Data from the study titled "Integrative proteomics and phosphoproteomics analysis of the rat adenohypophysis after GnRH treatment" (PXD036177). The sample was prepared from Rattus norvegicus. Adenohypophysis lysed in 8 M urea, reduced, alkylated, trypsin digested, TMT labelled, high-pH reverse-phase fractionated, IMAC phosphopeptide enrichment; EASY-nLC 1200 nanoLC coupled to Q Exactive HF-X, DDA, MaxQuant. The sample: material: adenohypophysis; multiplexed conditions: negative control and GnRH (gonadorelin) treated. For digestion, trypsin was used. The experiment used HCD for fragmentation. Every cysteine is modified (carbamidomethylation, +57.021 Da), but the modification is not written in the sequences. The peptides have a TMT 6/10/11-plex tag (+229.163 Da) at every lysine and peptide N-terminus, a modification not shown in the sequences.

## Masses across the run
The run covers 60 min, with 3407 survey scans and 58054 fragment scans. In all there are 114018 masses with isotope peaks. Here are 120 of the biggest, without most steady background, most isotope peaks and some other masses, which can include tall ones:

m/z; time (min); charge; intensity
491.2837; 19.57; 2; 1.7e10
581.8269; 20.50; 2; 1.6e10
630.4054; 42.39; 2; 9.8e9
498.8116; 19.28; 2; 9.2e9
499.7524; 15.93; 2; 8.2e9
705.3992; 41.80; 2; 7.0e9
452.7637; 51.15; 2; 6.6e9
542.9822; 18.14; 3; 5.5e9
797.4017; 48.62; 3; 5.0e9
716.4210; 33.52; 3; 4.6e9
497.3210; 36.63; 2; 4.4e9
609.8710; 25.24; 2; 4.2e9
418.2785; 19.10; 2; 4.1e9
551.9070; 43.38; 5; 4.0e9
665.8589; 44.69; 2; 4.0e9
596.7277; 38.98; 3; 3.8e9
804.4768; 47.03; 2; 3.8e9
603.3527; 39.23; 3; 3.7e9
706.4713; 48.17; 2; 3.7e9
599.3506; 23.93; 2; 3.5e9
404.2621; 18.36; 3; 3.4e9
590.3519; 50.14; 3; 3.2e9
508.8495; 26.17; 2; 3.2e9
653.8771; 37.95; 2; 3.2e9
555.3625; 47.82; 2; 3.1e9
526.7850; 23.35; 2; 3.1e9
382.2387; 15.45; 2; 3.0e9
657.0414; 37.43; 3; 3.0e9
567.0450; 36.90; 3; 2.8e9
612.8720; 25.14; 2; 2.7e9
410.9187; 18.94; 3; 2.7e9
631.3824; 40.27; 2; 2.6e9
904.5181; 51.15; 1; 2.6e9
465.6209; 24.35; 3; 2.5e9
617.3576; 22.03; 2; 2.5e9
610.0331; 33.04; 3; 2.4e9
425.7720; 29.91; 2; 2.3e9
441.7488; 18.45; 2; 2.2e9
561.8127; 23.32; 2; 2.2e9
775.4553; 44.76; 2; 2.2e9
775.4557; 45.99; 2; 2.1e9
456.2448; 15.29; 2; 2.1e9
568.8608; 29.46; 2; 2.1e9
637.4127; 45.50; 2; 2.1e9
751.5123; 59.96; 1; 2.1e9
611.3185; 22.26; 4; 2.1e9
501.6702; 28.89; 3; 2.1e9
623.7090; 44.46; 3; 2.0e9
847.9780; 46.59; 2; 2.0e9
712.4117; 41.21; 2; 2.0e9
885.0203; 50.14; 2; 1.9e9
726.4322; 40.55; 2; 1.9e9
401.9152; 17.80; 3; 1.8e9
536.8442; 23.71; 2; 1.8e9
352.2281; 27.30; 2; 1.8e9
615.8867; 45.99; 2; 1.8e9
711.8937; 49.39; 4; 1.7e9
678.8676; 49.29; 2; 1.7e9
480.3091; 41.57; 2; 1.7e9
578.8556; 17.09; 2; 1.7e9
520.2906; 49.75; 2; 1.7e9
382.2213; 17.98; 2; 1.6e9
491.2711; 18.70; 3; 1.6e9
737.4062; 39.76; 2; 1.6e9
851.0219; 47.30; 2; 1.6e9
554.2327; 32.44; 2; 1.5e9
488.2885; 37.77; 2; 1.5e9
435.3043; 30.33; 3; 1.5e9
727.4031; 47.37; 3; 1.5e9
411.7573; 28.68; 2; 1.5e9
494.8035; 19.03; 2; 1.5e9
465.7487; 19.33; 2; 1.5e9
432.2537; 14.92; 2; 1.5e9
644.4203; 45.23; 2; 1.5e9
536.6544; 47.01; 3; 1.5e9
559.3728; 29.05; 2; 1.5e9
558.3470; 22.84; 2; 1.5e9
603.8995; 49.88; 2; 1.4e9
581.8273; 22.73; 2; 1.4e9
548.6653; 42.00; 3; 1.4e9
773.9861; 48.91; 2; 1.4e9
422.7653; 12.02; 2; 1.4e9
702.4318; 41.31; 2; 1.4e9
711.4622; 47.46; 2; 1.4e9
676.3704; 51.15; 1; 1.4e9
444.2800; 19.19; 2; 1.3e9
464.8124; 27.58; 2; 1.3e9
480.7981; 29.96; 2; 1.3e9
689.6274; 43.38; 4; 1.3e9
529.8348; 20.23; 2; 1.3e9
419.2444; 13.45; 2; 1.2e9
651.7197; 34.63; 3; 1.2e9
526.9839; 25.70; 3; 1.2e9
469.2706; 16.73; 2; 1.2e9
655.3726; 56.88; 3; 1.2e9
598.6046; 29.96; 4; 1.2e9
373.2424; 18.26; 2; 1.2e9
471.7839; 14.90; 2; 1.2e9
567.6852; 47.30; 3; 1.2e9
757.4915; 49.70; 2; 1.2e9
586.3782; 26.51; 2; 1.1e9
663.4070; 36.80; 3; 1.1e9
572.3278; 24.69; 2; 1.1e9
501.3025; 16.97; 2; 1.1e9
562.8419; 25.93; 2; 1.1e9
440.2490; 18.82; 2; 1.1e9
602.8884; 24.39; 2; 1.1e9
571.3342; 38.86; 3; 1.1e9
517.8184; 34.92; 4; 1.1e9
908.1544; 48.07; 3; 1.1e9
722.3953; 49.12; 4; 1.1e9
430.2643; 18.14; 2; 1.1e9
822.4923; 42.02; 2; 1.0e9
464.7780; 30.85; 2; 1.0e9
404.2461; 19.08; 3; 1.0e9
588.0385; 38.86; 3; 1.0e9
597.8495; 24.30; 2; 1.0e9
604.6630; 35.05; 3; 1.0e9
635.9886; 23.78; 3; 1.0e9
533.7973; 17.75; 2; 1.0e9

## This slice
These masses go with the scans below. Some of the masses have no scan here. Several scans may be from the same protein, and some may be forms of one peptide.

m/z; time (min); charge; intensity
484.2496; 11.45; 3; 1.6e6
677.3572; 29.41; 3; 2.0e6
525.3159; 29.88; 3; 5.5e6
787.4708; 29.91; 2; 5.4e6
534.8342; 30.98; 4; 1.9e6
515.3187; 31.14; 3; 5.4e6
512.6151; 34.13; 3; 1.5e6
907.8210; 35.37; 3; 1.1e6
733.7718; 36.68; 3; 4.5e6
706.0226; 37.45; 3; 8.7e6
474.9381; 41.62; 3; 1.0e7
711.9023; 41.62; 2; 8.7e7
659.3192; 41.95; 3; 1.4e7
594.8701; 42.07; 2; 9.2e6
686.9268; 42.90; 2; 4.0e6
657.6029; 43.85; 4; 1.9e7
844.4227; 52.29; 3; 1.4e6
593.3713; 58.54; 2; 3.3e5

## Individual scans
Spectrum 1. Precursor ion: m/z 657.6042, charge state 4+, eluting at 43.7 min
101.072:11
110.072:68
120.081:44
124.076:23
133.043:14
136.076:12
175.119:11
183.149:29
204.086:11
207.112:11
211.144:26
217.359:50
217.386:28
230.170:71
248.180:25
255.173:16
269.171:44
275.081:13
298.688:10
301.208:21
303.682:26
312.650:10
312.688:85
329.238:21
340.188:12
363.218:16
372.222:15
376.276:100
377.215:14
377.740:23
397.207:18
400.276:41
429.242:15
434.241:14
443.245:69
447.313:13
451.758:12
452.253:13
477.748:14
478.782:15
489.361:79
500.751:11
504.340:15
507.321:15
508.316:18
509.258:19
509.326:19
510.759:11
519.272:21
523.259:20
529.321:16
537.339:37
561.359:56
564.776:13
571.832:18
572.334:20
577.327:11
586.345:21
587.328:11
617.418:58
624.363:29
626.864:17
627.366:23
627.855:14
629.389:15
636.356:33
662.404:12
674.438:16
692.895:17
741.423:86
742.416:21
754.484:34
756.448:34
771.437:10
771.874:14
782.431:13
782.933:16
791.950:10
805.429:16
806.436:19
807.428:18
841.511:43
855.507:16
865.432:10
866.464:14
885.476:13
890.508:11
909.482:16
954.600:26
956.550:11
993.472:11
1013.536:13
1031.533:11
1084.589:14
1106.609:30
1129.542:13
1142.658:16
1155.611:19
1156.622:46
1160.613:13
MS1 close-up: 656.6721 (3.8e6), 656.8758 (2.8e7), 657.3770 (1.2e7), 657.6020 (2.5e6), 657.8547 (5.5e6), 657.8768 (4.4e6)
Suggested sequence: VAHSFNCTPIEGMLSHQLK
Assignment confidence: 99%
Lower-ranked matches: none in contention
From: Proliferation-associated protein 2G4 (Pa2g4, Q6AYD3)
Peak assignments:
- 376.28: y_1
- 489.36: y_2
- 617.42: y_3
- 754.48: y_4
- 377.74: y_4^2
- 841.51: y_5
- 954.60: y_6
- 1142.66: y_8
- 571.83: y_8^2
- 636.36: y_9^2
- 692.90: y_10^2
- 741.42: y_11^2
- 791.95: y_12^2
- 329.24: b_1
- 400.28: b_2
- 537.34: b_3
- 269.17: b_3^2
- 624.36: b_4
- 312.69: b_4^2
- 771.44: b_5
- 885.48: b_6
- 443.25: b_6^2
- 523.26: b_7^2
- 771.87: b_12^2
- 782.93: y_12-H2O^2
- 303.68: b_4-H2O^2
- 377.22: b_5-H2O^2
- 434.24: b_6-H2O^2
- 1129.54: b_8-NH3
- 564.78: b_8-H2O^2
- 183.15: internal PI-CO
- 211.14: internal PI
- 275.08: internal NC
- 340.19: internal PIE
- 397.21: internal PIEG
- 101.07: immonium Q
- 110.07: immonium H
- 120.08: immonium F
- 133.04: immonium C(cam)
- 230.17: cleaved tag
- 572.33: y_8^2 M+1

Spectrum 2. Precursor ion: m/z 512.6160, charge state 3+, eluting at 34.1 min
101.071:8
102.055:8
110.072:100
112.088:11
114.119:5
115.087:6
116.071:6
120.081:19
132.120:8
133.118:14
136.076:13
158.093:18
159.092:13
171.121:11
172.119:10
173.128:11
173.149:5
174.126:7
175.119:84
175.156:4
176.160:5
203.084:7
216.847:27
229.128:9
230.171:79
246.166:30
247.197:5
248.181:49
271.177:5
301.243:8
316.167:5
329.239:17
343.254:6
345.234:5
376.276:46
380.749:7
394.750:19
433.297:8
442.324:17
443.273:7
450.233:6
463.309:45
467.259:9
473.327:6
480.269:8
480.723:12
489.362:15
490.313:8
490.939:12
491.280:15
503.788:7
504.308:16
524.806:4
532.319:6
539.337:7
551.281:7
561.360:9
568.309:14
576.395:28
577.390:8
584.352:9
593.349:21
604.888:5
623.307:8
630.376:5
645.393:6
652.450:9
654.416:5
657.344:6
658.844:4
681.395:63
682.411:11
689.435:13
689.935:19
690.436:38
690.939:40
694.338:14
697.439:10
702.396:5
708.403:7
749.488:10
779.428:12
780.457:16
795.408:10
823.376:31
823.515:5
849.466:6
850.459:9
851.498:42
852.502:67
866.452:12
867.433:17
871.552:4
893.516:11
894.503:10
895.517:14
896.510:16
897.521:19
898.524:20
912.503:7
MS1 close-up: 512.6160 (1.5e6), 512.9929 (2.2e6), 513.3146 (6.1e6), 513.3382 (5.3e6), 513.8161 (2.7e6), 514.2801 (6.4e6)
Suggested sequence: DMFAEHLSK
Assignment confidence: 99%
Lower-ranked matches: none in contention
From: A-kinase anchor protein 11 (Akap11, Q62924)
Peak assignments:
- 376.28: y_1
- 463.31: y_2
- 576.40: y_3
- 623.31: b_3
- 694.34: b_4
- 823.38: b_5
- 480.72: b_6^2
- 895.52: y_6-H2O
- 896.51: y_6-NH3
- 102.06: immonium E
- 110.07: immonium H
- 120.08: immonium F
- 230.17: cleaved tag

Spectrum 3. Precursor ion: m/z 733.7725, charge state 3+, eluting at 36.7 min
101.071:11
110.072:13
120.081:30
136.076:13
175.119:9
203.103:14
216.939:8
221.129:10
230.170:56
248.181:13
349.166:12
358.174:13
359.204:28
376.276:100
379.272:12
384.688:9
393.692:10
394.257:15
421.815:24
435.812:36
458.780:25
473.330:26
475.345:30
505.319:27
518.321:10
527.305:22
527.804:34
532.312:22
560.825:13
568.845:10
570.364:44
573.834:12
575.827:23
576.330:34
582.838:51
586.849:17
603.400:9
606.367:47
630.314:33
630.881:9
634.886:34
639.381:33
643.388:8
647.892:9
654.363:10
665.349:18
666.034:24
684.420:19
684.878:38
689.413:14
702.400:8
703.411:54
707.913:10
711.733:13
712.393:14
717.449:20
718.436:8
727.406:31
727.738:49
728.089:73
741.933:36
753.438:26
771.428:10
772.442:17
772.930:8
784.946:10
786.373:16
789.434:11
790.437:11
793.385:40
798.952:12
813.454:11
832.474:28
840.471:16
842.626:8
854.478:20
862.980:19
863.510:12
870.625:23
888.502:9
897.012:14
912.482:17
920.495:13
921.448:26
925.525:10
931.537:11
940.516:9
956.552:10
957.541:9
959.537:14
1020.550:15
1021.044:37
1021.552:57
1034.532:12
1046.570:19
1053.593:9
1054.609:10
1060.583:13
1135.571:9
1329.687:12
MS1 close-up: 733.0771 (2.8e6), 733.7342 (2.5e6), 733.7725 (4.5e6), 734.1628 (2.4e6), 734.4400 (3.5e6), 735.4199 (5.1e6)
Suggested sequence: KLGLPGDEVDNQVK
Assignment confidence: 99%
Lower-ranked matches: none in contention
From: DNA-dependent protein kinase catalytic subunit (Prkdc, D3ZTN0)
Peak assignments:
- 376.28: y_1
- 475.35: y_2
- 603.40: y_3
- 717.45: y_4
- 832.47: y_5
- 931.54: y_6
- 1060.58: y_7
- 1329.69: y_10
- 665.35: y_10^2
- 379.27: b_3^2
- 870.63: b_4
- 435.81: b_4^2
- 570.36: b_7^2
- 634.89: b_8^2
- 684.42: b_9^2
- 741.93: b_10^2
- 798.95: b_11^2
- 862.98: b_12^2
- 790.44: b_11-NH3^2
- 854.48: b_12-NH3^2
- 842.63: a_4
- 728.09: precursor-NH3^3
- 101.07: immonium Q
- 230.17: cleaved tag
Likely interfering peptide: ALSSGGSVASPPPSPAMPK/3 at m/z 732.74, with y_2 473.33, b_6 702.40, b_7 789.43, b_8 888.50, y_7 956.55, b_9 959.54, b_10 1046.57, y_8 1053.59

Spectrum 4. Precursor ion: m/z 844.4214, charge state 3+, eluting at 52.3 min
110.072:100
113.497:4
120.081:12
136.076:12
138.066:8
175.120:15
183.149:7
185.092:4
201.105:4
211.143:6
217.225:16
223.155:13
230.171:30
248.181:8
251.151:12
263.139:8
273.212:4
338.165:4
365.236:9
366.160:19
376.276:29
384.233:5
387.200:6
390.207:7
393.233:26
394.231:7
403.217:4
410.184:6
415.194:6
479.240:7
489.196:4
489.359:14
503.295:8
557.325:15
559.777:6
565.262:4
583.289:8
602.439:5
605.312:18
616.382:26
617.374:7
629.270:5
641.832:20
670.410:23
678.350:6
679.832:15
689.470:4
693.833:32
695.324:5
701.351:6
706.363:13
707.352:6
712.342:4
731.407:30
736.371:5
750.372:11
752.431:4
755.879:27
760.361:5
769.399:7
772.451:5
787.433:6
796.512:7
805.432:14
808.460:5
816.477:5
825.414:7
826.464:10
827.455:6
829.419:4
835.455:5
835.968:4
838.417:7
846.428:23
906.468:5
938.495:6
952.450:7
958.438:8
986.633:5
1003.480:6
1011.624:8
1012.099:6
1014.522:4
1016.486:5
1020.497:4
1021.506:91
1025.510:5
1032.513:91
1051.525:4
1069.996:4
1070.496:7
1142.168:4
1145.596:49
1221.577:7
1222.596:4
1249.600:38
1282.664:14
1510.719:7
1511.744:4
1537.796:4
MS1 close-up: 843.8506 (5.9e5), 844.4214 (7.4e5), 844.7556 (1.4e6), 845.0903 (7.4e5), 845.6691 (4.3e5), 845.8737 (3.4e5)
Suggested sequence: YPDTVTDPMHIWDDIITNR
Assignment confidence: 99%
Lower-ranked matches: none in contention
From: DNA-dependent protein kinase catalytic subunit (Prkdc, D3ZTN0)
Peak assignments:
- 175.12: y_1
- 390.21: y_3
- 503.30: y_4
- 616.38: y_5
- 731.41: y_6
- 846.43: y_7
- 1032.51: y_8
- 1145.60: y_9
- 1282.66: y_10
- 641.83: y_10^2
- 707.35: y_11^2
- 755.88: y_12^2
- 393.23: b_1
- 605.31: b_3
- 706.36: b_4
- 805.43: b_5
- 906.47: b_6
- 1021.51: b_7
- 1249.60: b_9
- 693.83: b_10^2
- 750.37: b_11^2
- 958.44: b_14^2
- 365.24: a_1
- 838.42: precursor-H2O^3
- 223.16: internal HI-CO
- 251.15: internal HI
- 366.16: internal PMH
- 110.07: immonium H
- 136.08: immonium Y
- 230.17: cleaved tag

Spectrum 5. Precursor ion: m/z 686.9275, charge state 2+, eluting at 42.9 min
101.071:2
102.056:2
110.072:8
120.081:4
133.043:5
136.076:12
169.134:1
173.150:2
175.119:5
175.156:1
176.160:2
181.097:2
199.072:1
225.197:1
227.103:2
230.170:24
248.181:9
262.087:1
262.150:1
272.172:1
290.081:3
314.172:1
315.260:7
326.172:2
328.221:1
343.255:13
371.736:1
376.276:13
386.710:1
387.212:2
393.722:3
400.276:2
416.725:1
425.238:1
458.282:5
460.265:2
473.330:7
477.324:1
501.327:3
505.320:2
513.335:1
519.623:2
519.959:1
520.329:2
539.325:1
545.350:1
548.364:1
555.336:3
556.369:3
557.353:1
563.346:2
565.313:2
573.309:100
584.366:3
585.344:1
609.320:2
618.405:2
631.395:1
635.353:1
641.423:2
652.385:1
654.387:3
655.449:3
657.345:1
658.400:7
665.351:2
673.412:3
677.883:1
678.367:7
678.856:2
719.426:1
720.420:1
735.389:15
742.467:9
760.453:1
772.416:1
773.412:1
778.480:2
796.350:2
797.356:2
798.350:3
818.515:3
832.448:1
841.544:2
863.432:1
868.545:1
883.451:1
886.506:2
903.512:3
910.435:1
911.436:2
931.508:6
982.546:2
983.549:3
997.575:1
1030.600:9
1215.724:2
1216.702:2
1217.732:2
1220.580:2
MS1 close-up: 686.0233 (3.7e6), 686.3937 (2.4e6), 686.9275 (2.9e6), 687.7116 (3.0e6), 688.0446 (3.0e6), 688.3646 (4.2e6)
Suggested sequence: LPDTVLEK
Assignment confidence: 90%
Lower-ranked matches: none in contention
From: DNA-dependent protein kinase catalytic subunit (Prkdc, D3ZTN0)
Peak assignments:
- 376.28: y_1
- 505.32: y_2
- 618.41: y_3
- 818.52: y_5
- 1030.60: y_7
- 343.26: b_1
- 555.34: b_3
- 868.55: b_6
- 997.58: b_7
- 315.26: a_1
- 102.06: immonium E
- 230.17: cleaved tag

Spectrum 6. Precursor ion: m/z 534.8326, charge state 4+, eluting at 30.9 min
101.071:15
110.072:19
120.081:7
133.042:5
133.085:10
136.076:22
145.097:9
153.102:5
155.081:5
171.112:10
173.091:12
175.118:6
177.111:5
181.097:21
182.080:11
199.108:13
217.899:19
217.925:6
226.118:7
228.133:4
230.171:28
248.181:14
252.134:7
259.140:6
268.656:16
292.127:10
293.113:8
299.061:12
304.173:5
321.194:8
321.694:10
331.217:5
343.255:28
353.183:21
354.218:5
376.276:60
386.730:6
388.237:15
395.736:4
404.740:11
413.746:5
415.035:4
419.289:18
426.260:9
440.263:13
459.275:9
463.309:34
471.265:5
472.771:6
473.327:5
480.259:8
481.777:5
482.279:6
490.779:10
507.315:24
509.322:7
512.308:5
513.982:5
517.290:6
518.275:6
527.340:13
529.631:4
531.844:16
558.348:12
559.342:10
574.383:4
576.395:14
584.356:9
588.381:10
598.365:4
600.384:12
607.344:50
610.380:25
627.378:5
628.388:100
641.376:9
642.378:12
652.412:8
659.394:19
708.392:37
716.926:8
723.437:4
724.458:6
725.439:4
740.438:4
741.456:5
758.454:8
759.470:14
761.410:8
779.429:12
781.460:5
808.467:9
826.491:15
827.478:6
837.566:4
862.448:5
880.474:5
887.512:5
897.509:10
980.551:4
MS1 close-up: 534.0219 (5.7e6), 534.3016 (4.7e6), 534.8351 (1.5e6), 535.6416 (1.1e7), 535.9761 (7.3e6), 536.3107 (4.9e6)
Suggested sequence: KHIPQLQEQLSK
Assignment confidence: 99%
Lower-ranked matches: none in contention
From: Rho guanine nucleotide exchange factor 12 (Arhgef12, Q5BMA6)
Peak assignments:
- 376.28: y_1
- 463.31: y_2
- 576.40: y_3
- 837.57: b_3
- 419.29: b_3^2
- 531.84: b_5^2
- 588.38: b_6^2
- 652.41: b_7^2
- 716.93: b_8^2
- 472.77: y_6-NH3^2
- 641.38: y_9-H2O^2
- 101.07: immonium Q
- 110.07: immonium H
- 230.17: cleaved tag

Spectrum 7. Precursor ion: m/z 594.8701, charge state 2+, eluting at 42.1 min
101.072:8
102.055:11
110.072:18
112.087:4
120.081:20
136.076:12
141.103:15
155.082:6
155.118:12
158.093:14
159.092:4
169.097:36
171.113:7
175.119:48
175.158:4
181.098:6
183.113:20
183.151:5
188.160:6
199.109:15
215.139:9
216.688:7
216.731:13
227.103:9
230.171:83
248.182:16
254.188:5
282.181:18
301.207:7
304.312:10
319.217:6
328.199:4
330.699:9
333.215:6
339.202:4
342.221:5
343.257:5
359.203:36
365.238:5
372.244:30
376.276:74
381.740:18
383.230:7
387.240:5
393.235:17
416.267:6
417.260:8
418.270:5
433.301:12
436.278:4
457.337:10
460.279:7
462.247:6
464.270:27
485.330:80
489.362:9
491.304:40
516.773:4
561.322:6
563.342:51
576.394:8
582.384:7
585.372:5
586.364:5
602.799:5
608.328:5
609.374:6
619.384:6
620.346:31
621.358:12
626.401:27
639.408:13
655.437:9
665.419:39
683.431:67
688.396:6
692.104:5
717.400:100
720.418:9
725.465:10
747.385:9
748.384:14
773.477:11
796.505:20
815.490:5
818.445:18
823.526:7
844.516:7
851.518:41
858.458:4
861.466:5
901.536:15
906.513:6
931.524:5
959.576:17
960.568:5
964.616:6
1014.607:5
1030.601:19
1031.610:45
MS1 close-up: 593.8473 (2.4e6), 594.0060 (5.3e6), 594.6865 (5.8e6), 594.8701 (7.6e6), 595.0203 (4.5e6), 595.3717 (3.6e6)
Suggested sequence: YAVPLAGLR
Assignment confidence: 99%
Lower-ranked matches: none in contention
From: DNA-dependent protein kinase catalytic subunit (Prkdc, D3ZTN0)
Peak assignments:
- 175.12: y_1
- 416.27: y_4
- 626.40: y_6
- 725.47: y_7
- 796.51: y_8
- 393.24: b_1
- 464.27: b_2
- 563.34: b_3
- 773.48: b_5
- 844.52: b_6
- 901.54: b_7
- 158.09: y_1-NH3
- 328.20: y_3-NH3
- 609.37: y_6-NH3
- 365.24: a_1
- 436.28: a_2
- 586.36: precursor-NH3^2
- 112.09: immonium R-NH3
- 136.08: immonium Y
- 230.17: cleaved tag
Likely interfering peptide: AALPTPALTPEDK/3 at m/z 594.69, with b_2 372.24, y_1 376.28, b_3 485.33, y_2 491.30, b_4 582.38, y_3 620.35, b_5 683.43, y_4 717.40, y_5 818.45, b_7 851.52

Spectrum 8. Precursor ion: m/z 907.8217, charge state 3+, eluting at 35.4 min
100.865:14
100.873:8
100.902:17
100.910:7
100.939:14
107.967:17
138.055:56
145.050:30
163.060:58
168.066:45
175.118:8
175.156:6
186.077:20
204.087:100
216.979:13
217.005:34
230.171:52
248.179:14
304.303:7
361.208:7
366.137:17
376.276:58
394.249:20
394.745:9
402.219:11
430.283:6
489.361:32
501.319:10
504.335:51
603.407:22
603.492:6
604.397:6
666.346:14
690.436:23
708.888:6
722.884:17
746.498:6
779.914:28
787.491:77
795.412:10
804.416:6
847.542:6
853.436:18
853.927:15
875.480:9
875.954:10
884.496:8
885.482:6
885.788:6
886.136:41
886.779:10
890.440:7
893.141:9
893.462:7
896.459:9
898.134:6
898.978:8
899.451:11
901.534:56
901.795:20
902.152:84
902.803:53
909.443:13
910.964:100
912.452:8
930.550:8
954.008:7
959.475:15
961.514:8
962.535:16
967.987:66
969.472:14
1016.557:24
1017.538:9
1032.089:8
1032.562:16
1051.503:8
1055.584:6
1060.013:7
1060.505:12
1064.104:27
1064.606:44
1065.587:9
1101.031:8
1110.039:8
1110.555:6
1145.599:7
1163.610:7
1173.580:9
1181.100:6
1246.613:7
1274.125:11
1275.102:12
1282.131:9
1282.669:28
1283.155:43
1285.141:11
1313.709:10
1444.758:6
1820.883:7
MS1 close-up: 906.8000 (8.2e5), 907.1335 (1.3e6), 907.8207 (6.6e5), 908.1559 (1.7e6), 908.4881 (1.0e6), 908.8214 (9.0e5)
Suggested sequence: MASQRPVSSTGINFDNPSVQK
Assignment confidence: 99%
Lower-ranked matches: none in contention
From: Nuclear receptor coactivator 5 (Ncoa5, A0A8I6AHM9)
Peak assignments:
- 376.28: y_1
- 504.34: y_2
- 603.41: y_3
- 690.44: y_4
- 787.49: y_5
- 394.25: y_5^2
- 901.53: y_6
- 1016.56: y_7
- 1163.61: y_8
- 1145.60: y_19^2
- 1181.10: y_20^2
- 361.21: b_1
- 402.22: b_5^2
- 666.35: b_11^2
- 1444.76: b_12
- 722.88: b_12^2
- 779.91: b_13^2
- 853.44: b_14^2
- 1820.88: b_15
- 910.96: b_15^2
- 967.99: b_16^2
- 1060.01: b_18^2
- 1173.58: b_20^2
- 884.50: y_6-NH3
- 1313.71: b_11-H2O
- 959.48: b_16-NH3^2
- 1051.50: b_18-NH3^2
- 1101.03: b_19-NH3^2
- 902.15: precursor-NH3^3
- 230.17: cleaved tag

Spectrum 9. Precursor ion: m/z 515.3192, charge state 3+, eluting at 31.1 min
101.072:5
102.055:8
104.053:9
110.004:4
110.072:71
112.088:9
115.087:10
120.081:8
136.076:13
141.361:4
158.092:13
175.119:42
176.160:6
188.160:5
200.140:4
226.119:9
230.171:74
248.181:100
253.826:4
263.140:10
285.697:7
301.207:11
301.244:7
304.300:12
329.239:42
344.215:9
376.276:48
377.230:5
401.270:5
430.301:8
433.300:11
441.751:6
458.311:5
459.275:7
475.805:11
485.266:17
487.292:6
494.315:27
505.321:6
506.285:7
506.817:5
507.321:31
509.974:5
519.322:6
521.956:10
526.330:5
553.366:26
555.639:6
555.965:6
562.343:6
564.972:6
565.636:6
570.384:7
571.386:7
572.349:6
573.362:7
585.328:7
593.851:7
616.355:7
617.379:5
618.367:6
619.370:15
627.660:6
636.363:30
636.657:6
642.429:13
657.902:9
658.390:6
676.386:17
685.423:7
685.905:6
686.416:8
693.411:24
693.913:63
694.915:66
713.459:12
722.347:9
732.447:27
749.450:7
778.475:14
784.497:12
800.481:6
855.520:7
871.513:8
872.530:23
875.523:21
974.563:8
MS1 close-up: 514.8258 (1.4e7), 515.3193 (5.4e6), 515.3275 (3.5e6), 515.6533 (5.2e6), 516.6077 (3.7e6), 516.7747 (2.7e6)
Suggested sequence: AIRPQIEMK
Assignment confidence: 99%
Lower-ranked matches: none in contention
From: DNA-dependent protein kinase catalytic subunit (Prkdc, D3ZTN0)
Peak assignments:
- 376.28: y_1
- 507.32: y_2
- 636.36: y_3
- 749.45: y_4
- 974.56: y_6
- 301.21: b_1
- 570.38: b_3
- 285.70: b_3^2
- 519.32: b_7^2
- 553.37: b_3-NH3
- 778.48: b_5-NH3
- 101.07: immonium Q
- 102.06: immonium E
- 104.05: immonium M
- 112.09: immonium R-NH3
- 230.17: cleaved tag

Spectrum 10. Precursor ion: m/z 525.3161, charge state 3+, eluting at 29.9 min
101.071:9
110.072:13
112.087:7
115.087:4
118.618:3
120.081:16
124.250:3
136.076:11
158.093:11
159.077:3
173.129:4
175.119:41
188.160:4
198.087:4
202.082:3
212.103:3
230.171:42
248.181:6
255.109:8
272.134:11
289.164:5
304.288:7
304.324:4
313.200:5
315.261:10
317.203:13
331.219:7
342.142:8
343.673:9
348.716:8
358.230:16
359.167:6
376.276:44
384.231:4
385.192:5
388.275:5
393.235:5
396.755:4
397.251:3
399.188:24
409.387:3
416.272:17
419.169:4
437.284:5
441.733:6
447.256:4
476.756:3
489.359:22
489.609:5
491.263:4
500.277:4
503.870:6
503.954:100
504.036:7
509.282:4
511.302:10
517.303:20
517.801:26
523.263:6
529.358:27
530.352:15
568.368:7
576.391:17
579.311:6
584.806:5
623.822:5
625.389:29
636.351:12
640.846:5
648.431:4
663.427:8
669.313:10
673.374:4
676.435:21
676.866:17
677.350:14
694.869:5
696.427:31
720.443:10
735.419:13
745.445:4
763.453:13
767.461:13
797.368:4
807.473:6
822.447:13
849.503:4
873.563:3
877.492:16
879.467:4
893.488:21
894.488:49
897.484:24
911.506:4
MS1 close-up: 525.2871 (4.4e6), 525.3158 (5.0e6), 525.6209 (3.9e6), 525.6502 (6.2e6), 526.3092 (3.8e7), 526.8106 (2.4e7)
Suggested sequence: QPLGAASGSSLK
Assignment confidence: 99%
Lower-ranked matches: none in contention
From: Nuclear receptor coactivator 5 (Ncoa5, A0A8I6AHM9)
Peak assignments:
- 376.28: y_1
- 489.36: y_2
- 576.39: y_3
- 663.43: y_4
- 720.44: y_5
- 807.47: y_6
- 358.23: b_1
- 568.37: b_3
- 625.39: b_4
- 696.43: b_5
- 767.46: b_6
- 911.51: b_8
- 893.49: b_8-H2O
- 894.49: b_8-NH3
- 101.07: immonium Q
- 230.17: cleaved tag

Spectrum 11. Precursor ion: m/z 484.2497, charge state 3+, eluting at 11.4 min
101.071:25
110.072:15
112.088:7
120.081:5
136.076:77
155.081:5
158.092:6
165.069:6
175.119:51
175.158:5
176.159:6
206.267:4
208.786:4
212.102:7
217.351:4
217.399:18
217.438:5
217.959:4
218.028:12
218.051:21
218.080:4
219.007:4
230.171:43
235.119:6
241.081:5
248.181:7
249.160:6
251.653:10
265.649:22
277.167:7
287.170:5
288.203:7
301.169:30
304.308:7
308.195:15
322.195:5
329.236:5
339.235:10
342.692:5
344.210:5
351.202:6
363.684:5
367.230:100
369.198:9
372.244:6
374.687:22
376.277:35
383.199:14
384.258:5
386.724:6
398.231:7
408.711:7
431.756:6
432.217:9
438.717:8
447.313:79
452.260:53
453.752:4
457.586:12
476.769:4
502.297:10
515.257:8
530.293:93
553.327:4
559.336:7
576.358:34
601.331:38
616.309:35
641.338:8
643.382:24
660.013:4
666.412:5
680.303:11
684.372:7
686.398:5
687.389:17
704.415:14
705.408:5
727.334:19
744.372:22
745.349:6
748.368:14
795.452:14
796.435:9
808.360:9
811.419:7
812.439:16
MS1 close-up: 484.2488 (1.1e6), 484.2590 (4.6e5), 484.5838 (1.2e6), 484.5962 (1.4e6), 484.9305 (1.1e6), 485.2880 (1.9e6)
Suggested sequence: HYIQTM(ox)QER
Assignment confidence: 98%
Lower-ranked matches: none in contention
From: Rho guanine nucleotide exchange factor 12 (Arhgef12, Q5BMA6)
Peak assignments:
- 175.12: y_1
- 432.22: y_3
- 680.30: y_5
- 808.36: y_6
- 367.23: b_1
- 530.29: b_2
- 265.65: b_2^2
- 643.38: b_3
- 322.20: b_3^2
- 158.09: y_1-NH3
- 515.26: y_4-CH4SO
- 616.31: y_5-CH4SO
- 339.24: a_1
- 502.30: a_2
- 101.07: immonium Q
- 110.07: immonium H
- 112.09: immonium R-NH3
- 136.08: immonium Y
- 230.17: cleaved tag

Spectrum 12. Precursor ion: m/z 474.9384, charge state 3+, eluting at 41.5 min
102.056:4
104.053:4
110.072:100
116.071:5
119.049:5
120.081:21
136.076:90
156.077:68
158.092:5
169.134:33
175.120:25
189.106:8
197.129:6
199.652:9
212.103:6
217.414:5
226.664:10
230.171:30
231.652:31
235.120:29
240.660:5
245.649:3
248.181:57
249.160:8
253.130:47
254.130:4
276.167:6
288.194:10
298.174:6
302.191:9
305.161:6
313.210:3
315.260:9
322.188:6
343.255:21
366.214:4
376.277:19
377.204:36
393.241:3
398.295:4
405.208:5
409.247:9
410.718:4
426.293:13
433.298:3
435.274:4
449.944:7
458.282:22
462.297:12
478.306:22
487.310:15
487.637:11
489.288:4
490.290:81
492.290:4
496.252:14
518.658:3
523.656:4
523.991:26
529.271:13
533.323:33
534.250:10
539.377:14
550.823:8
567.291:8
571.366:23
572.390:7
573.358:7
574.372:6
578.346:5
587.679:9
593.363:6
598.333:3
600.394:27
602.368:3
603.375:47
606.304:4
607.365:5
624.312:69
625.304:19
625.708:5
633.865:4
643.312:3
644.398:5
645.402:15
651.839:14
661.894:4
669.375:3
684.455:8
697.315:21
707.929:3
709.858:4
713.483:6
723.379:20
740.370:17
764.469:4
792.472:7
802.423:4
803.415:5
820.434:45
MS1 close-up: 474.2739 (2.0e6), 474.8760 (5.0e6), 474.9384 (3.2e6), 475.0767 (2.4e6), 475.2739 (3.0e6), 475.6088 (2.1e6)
Suggested sequence: M(ox)LLHQRSHR
Assignment confidence: 90%
Lower-ranked matches: none in contention
From: Zinc finger protein 467 (Znf467, Q5RJR4)
Peak assignments:
- 175.12: y_1
- 820.43: y_6
- 410.72: y_6^2
- 377.20: b_1
- 490.29: b_2
- 603.38: b_3
- 158.09: y_1-NH3
- 802.42: y_6-H2O
- 426.29: b_2-CH4SO
- 539.38: b_3-CH4SO
- 462.30: a_2
- 104.05: immonium M
- 110.07: immonium H
- 230.17: cleaved tag
Likely interfering peptide: IDIIPNPQER/3 at m/z 475.28, with b_2 458.28, y_4 529.27, b_3 571.37, b_4 684.46, y_6 740.37

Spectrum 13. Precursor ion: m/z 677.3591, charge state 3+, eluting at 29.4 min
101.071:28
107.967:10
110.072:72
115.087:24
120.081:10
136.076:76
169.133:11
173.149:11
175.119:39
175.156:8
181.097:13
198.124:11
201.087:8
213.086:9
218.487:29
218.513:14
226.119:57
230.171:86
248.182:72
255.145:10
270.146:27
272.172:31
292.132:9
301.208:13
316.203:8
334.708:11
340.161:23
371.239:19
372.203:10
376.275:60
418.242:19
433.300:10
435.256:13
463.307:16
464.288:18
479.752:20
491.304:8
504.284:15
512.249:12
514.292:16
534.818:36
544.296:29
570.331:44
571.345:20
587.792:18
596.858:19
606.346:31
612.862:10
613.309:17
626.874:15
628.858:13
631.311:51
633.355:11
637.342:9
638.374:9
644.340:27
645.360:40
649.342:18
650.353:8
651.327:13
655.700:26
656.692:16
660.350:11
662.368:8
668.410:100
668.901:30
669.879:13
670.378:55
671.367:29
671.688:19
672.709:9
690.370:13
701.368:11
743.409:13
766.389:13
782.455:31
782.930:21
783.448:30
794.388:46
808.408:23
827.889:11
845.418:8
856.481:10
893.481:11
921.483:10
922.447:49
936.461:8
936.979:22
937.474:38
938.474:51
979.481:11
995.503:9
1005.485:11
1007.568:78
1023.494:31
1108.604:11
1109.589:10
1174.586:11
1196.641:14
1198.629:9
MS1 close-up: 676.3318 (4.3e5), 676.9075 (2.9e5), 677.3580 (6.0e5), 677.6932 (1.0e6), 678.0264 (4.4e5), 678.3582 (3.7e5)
Suggested sequence: AQDSYQTPQNPSIVPR
Assignment confidence: 99%
Lower-ranked matches: none in contention
From: Serine/threonine-protein kinase SMG1 (Smg1, A0A8I6GK52)
Peak assignments:
- 175.12: y_1
- 272.17: y_2
- 371.24: y_3
- 668.41: y_6
- 334.71: y_6^2
- 782.46: y_7
- 1007.57: y_9
- 504.28: y_9^2
- 1108.60: y_10
- 301.21: b_1
- 544.30: b_3
- 794.39: b_5
- 922.45: b_6
- 1023.49: b_7
- 255.15: y_2-NH3
- 893.48: y_8-NH3
- 613.31: b_4-H2O
- 1005.49: b_7-H2O
- 766.39: a_5
- 995.50: a_7
- 340.16: internal PQN
- 101.07: immonium Q
- 136.08: immonium Y
- 230.17: cleaved tag

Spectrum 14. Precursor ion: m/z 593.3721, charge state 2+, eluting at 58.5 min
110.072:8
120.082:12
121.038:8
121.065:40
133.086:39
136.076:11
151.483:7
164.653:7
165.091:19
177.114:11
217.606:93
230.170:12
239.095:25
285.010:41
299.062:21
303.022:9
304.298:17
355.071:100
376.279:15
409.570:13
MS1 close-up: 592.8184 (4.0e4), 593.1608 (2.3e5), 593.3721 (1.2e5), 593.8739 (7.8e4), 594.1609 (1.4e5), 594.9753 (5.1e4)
Suggested sequence: none found

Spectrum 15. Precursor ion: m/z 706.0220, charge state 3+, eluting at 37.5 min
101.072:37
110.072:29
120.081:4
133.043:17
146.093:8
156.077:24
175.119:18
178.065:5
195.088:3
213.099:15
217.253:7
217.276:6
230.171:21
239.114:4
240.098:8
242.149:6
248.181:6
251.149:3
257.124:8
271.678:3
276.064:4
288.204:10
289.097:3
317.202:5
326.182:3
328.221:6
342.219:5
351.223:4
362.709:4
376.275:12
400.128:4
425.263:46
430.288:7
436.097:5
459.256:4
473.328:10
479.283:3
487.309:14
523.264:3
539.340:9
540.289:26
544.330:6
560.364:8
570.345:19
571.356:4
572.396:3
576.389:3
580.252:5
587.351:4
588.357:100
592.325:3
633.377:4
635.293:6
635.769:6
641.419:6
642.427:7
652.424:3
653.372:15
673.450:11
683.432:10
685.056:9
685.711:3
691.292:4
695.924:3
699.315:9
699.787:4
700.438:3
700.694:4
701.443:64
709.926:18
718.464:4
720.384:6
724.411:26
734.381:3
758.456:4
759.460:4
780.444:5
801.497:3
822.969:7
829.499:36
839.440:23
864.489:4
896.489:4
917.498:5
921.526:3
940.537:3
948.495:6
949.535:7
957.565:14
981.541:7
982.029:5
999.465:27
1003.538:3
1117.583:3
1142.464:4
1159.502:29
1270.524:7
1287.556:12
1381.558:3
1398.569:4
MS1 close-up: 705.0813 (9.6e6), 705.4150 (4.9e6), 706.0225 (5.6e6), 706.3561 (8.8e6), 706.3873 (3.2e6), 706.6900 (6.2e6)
Suggested sequence: SLGTIQQCCDAIDHLR
Assignment confidence: 99%
Lower-ranked matches: none in contention
From: DNA-dependent protein kinase catalytic subunit (Prkdc, D3ZTN0)
Peak assignments:
- 175.12: y_1
- 288.20: y_2
- 425.26: y_3
- 540.29: y_4
- 653.37: y_5
- 724.41: y_6
- 362.71: y_6^2
- 839.44: y_7
- 999.47: y_8
- 1159.50: y_9
- 580.25: y_9^2
- 1287.56: y_10
- 317.20: b_1
- 430.29: b_2
- 487.31: b_3
- 588.36: b_4
- 701.44: b_5
- 829.50: b_6
- 957.57: b_7
- 1117.58: b_8
- 523.26: y_4-NH3
- 1142.46: y_9-NH3
- 1270.52: y_10-NH3
- 635.77: y_10-NH3^2
- 699.32: y_11-H2O^2
- 570.35: b_4-H2O
- 683.43: b_5-H2O
- 940.54: b_7-NH3
- 560.36: a_4
- 673.45: a_5
- 242.15: internal IQ
- 251.15: internal HL
- 257.12: internal QQ
- 276.06: internal CD
- 289.10: internal QC
- 436.10: internal CCD
- 101.07: immonium Q
- 110.07: immonium H
- 133.04: immonium C(cam)
- 230.17: cleaved tag

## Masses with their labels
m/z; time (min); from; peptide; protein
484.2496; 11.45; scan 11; HYIQTM(ox)QER; Arhgef12
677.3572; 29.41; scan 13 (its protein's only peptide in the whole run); AQDSYQTPQNPSIVPR; Smg1 (rests on one peptide)
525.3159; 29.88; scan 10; QPLGAASGSSLK; Ncoa5
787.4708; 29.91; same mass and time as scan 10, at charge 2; QPLGAASGSSLK; Ncoa5
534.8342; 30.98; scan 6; KHIPQLQEQLSK; Arhgef12
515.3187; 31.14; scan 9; AIRPQIEMK; Prkdc
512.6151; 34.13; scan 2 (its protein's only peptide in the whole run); DMFAEHLSK; Akap11 (rests on one peptide)
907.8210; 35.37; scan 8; MASQRPVSSTGINFDNPSVQK; Ncoa5
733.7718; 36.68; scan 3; KLGLPGDEVDNQVK; Prkdc
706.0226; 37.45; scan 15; SLGTIQQCCDAIDHLR; Prkdc
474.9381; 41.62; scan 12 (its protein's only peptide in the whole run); M(ox)LLHQRSHR; Znf467 (rests on one peptide)
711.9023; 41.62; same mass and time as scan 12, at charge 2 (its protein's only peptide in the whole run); M(ox)LLHQRSHR; Znf467 (rests on one peptide)
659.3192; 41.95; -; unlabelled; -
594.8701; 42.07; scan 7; YAVPLAGLR; Prkdc
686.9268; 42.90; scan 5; LPDTVLEK; Prkdc
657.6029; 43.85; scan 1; VAHSFNCTPIEGMLSHQLK; Pa2g4
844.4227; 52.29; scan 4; YPDTVTDPMHIWDDIITNR; Prkdc
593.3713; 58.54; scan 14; unlabelled; -

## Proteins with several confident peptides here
- Scans 3, 4, 5, 7, 9 and 15: 6 peptides of DNA-dependent protein kinase catalytic subunit (Prkdc, D3ZTN0). These scans cover residues 166-173, 255-263, 265-273, 1117-1132, 2702-2715 and 3167-3185 of its 4126 residues.
- Scans 6 and 11: 2 peptides of Rho guanine nucleotide exchange factor 12 (Arhgef12, Q5BMA6). These scans cover residues 244-255 and 463-471 of its 1546 residues.
- Scans 8 and 10: 2 peptides of Nuclear receptor coactivator 5 (Ncoa5, A0A8I6AHM9). These scans cover residues 396-407 and 529-549 of its 586 residues.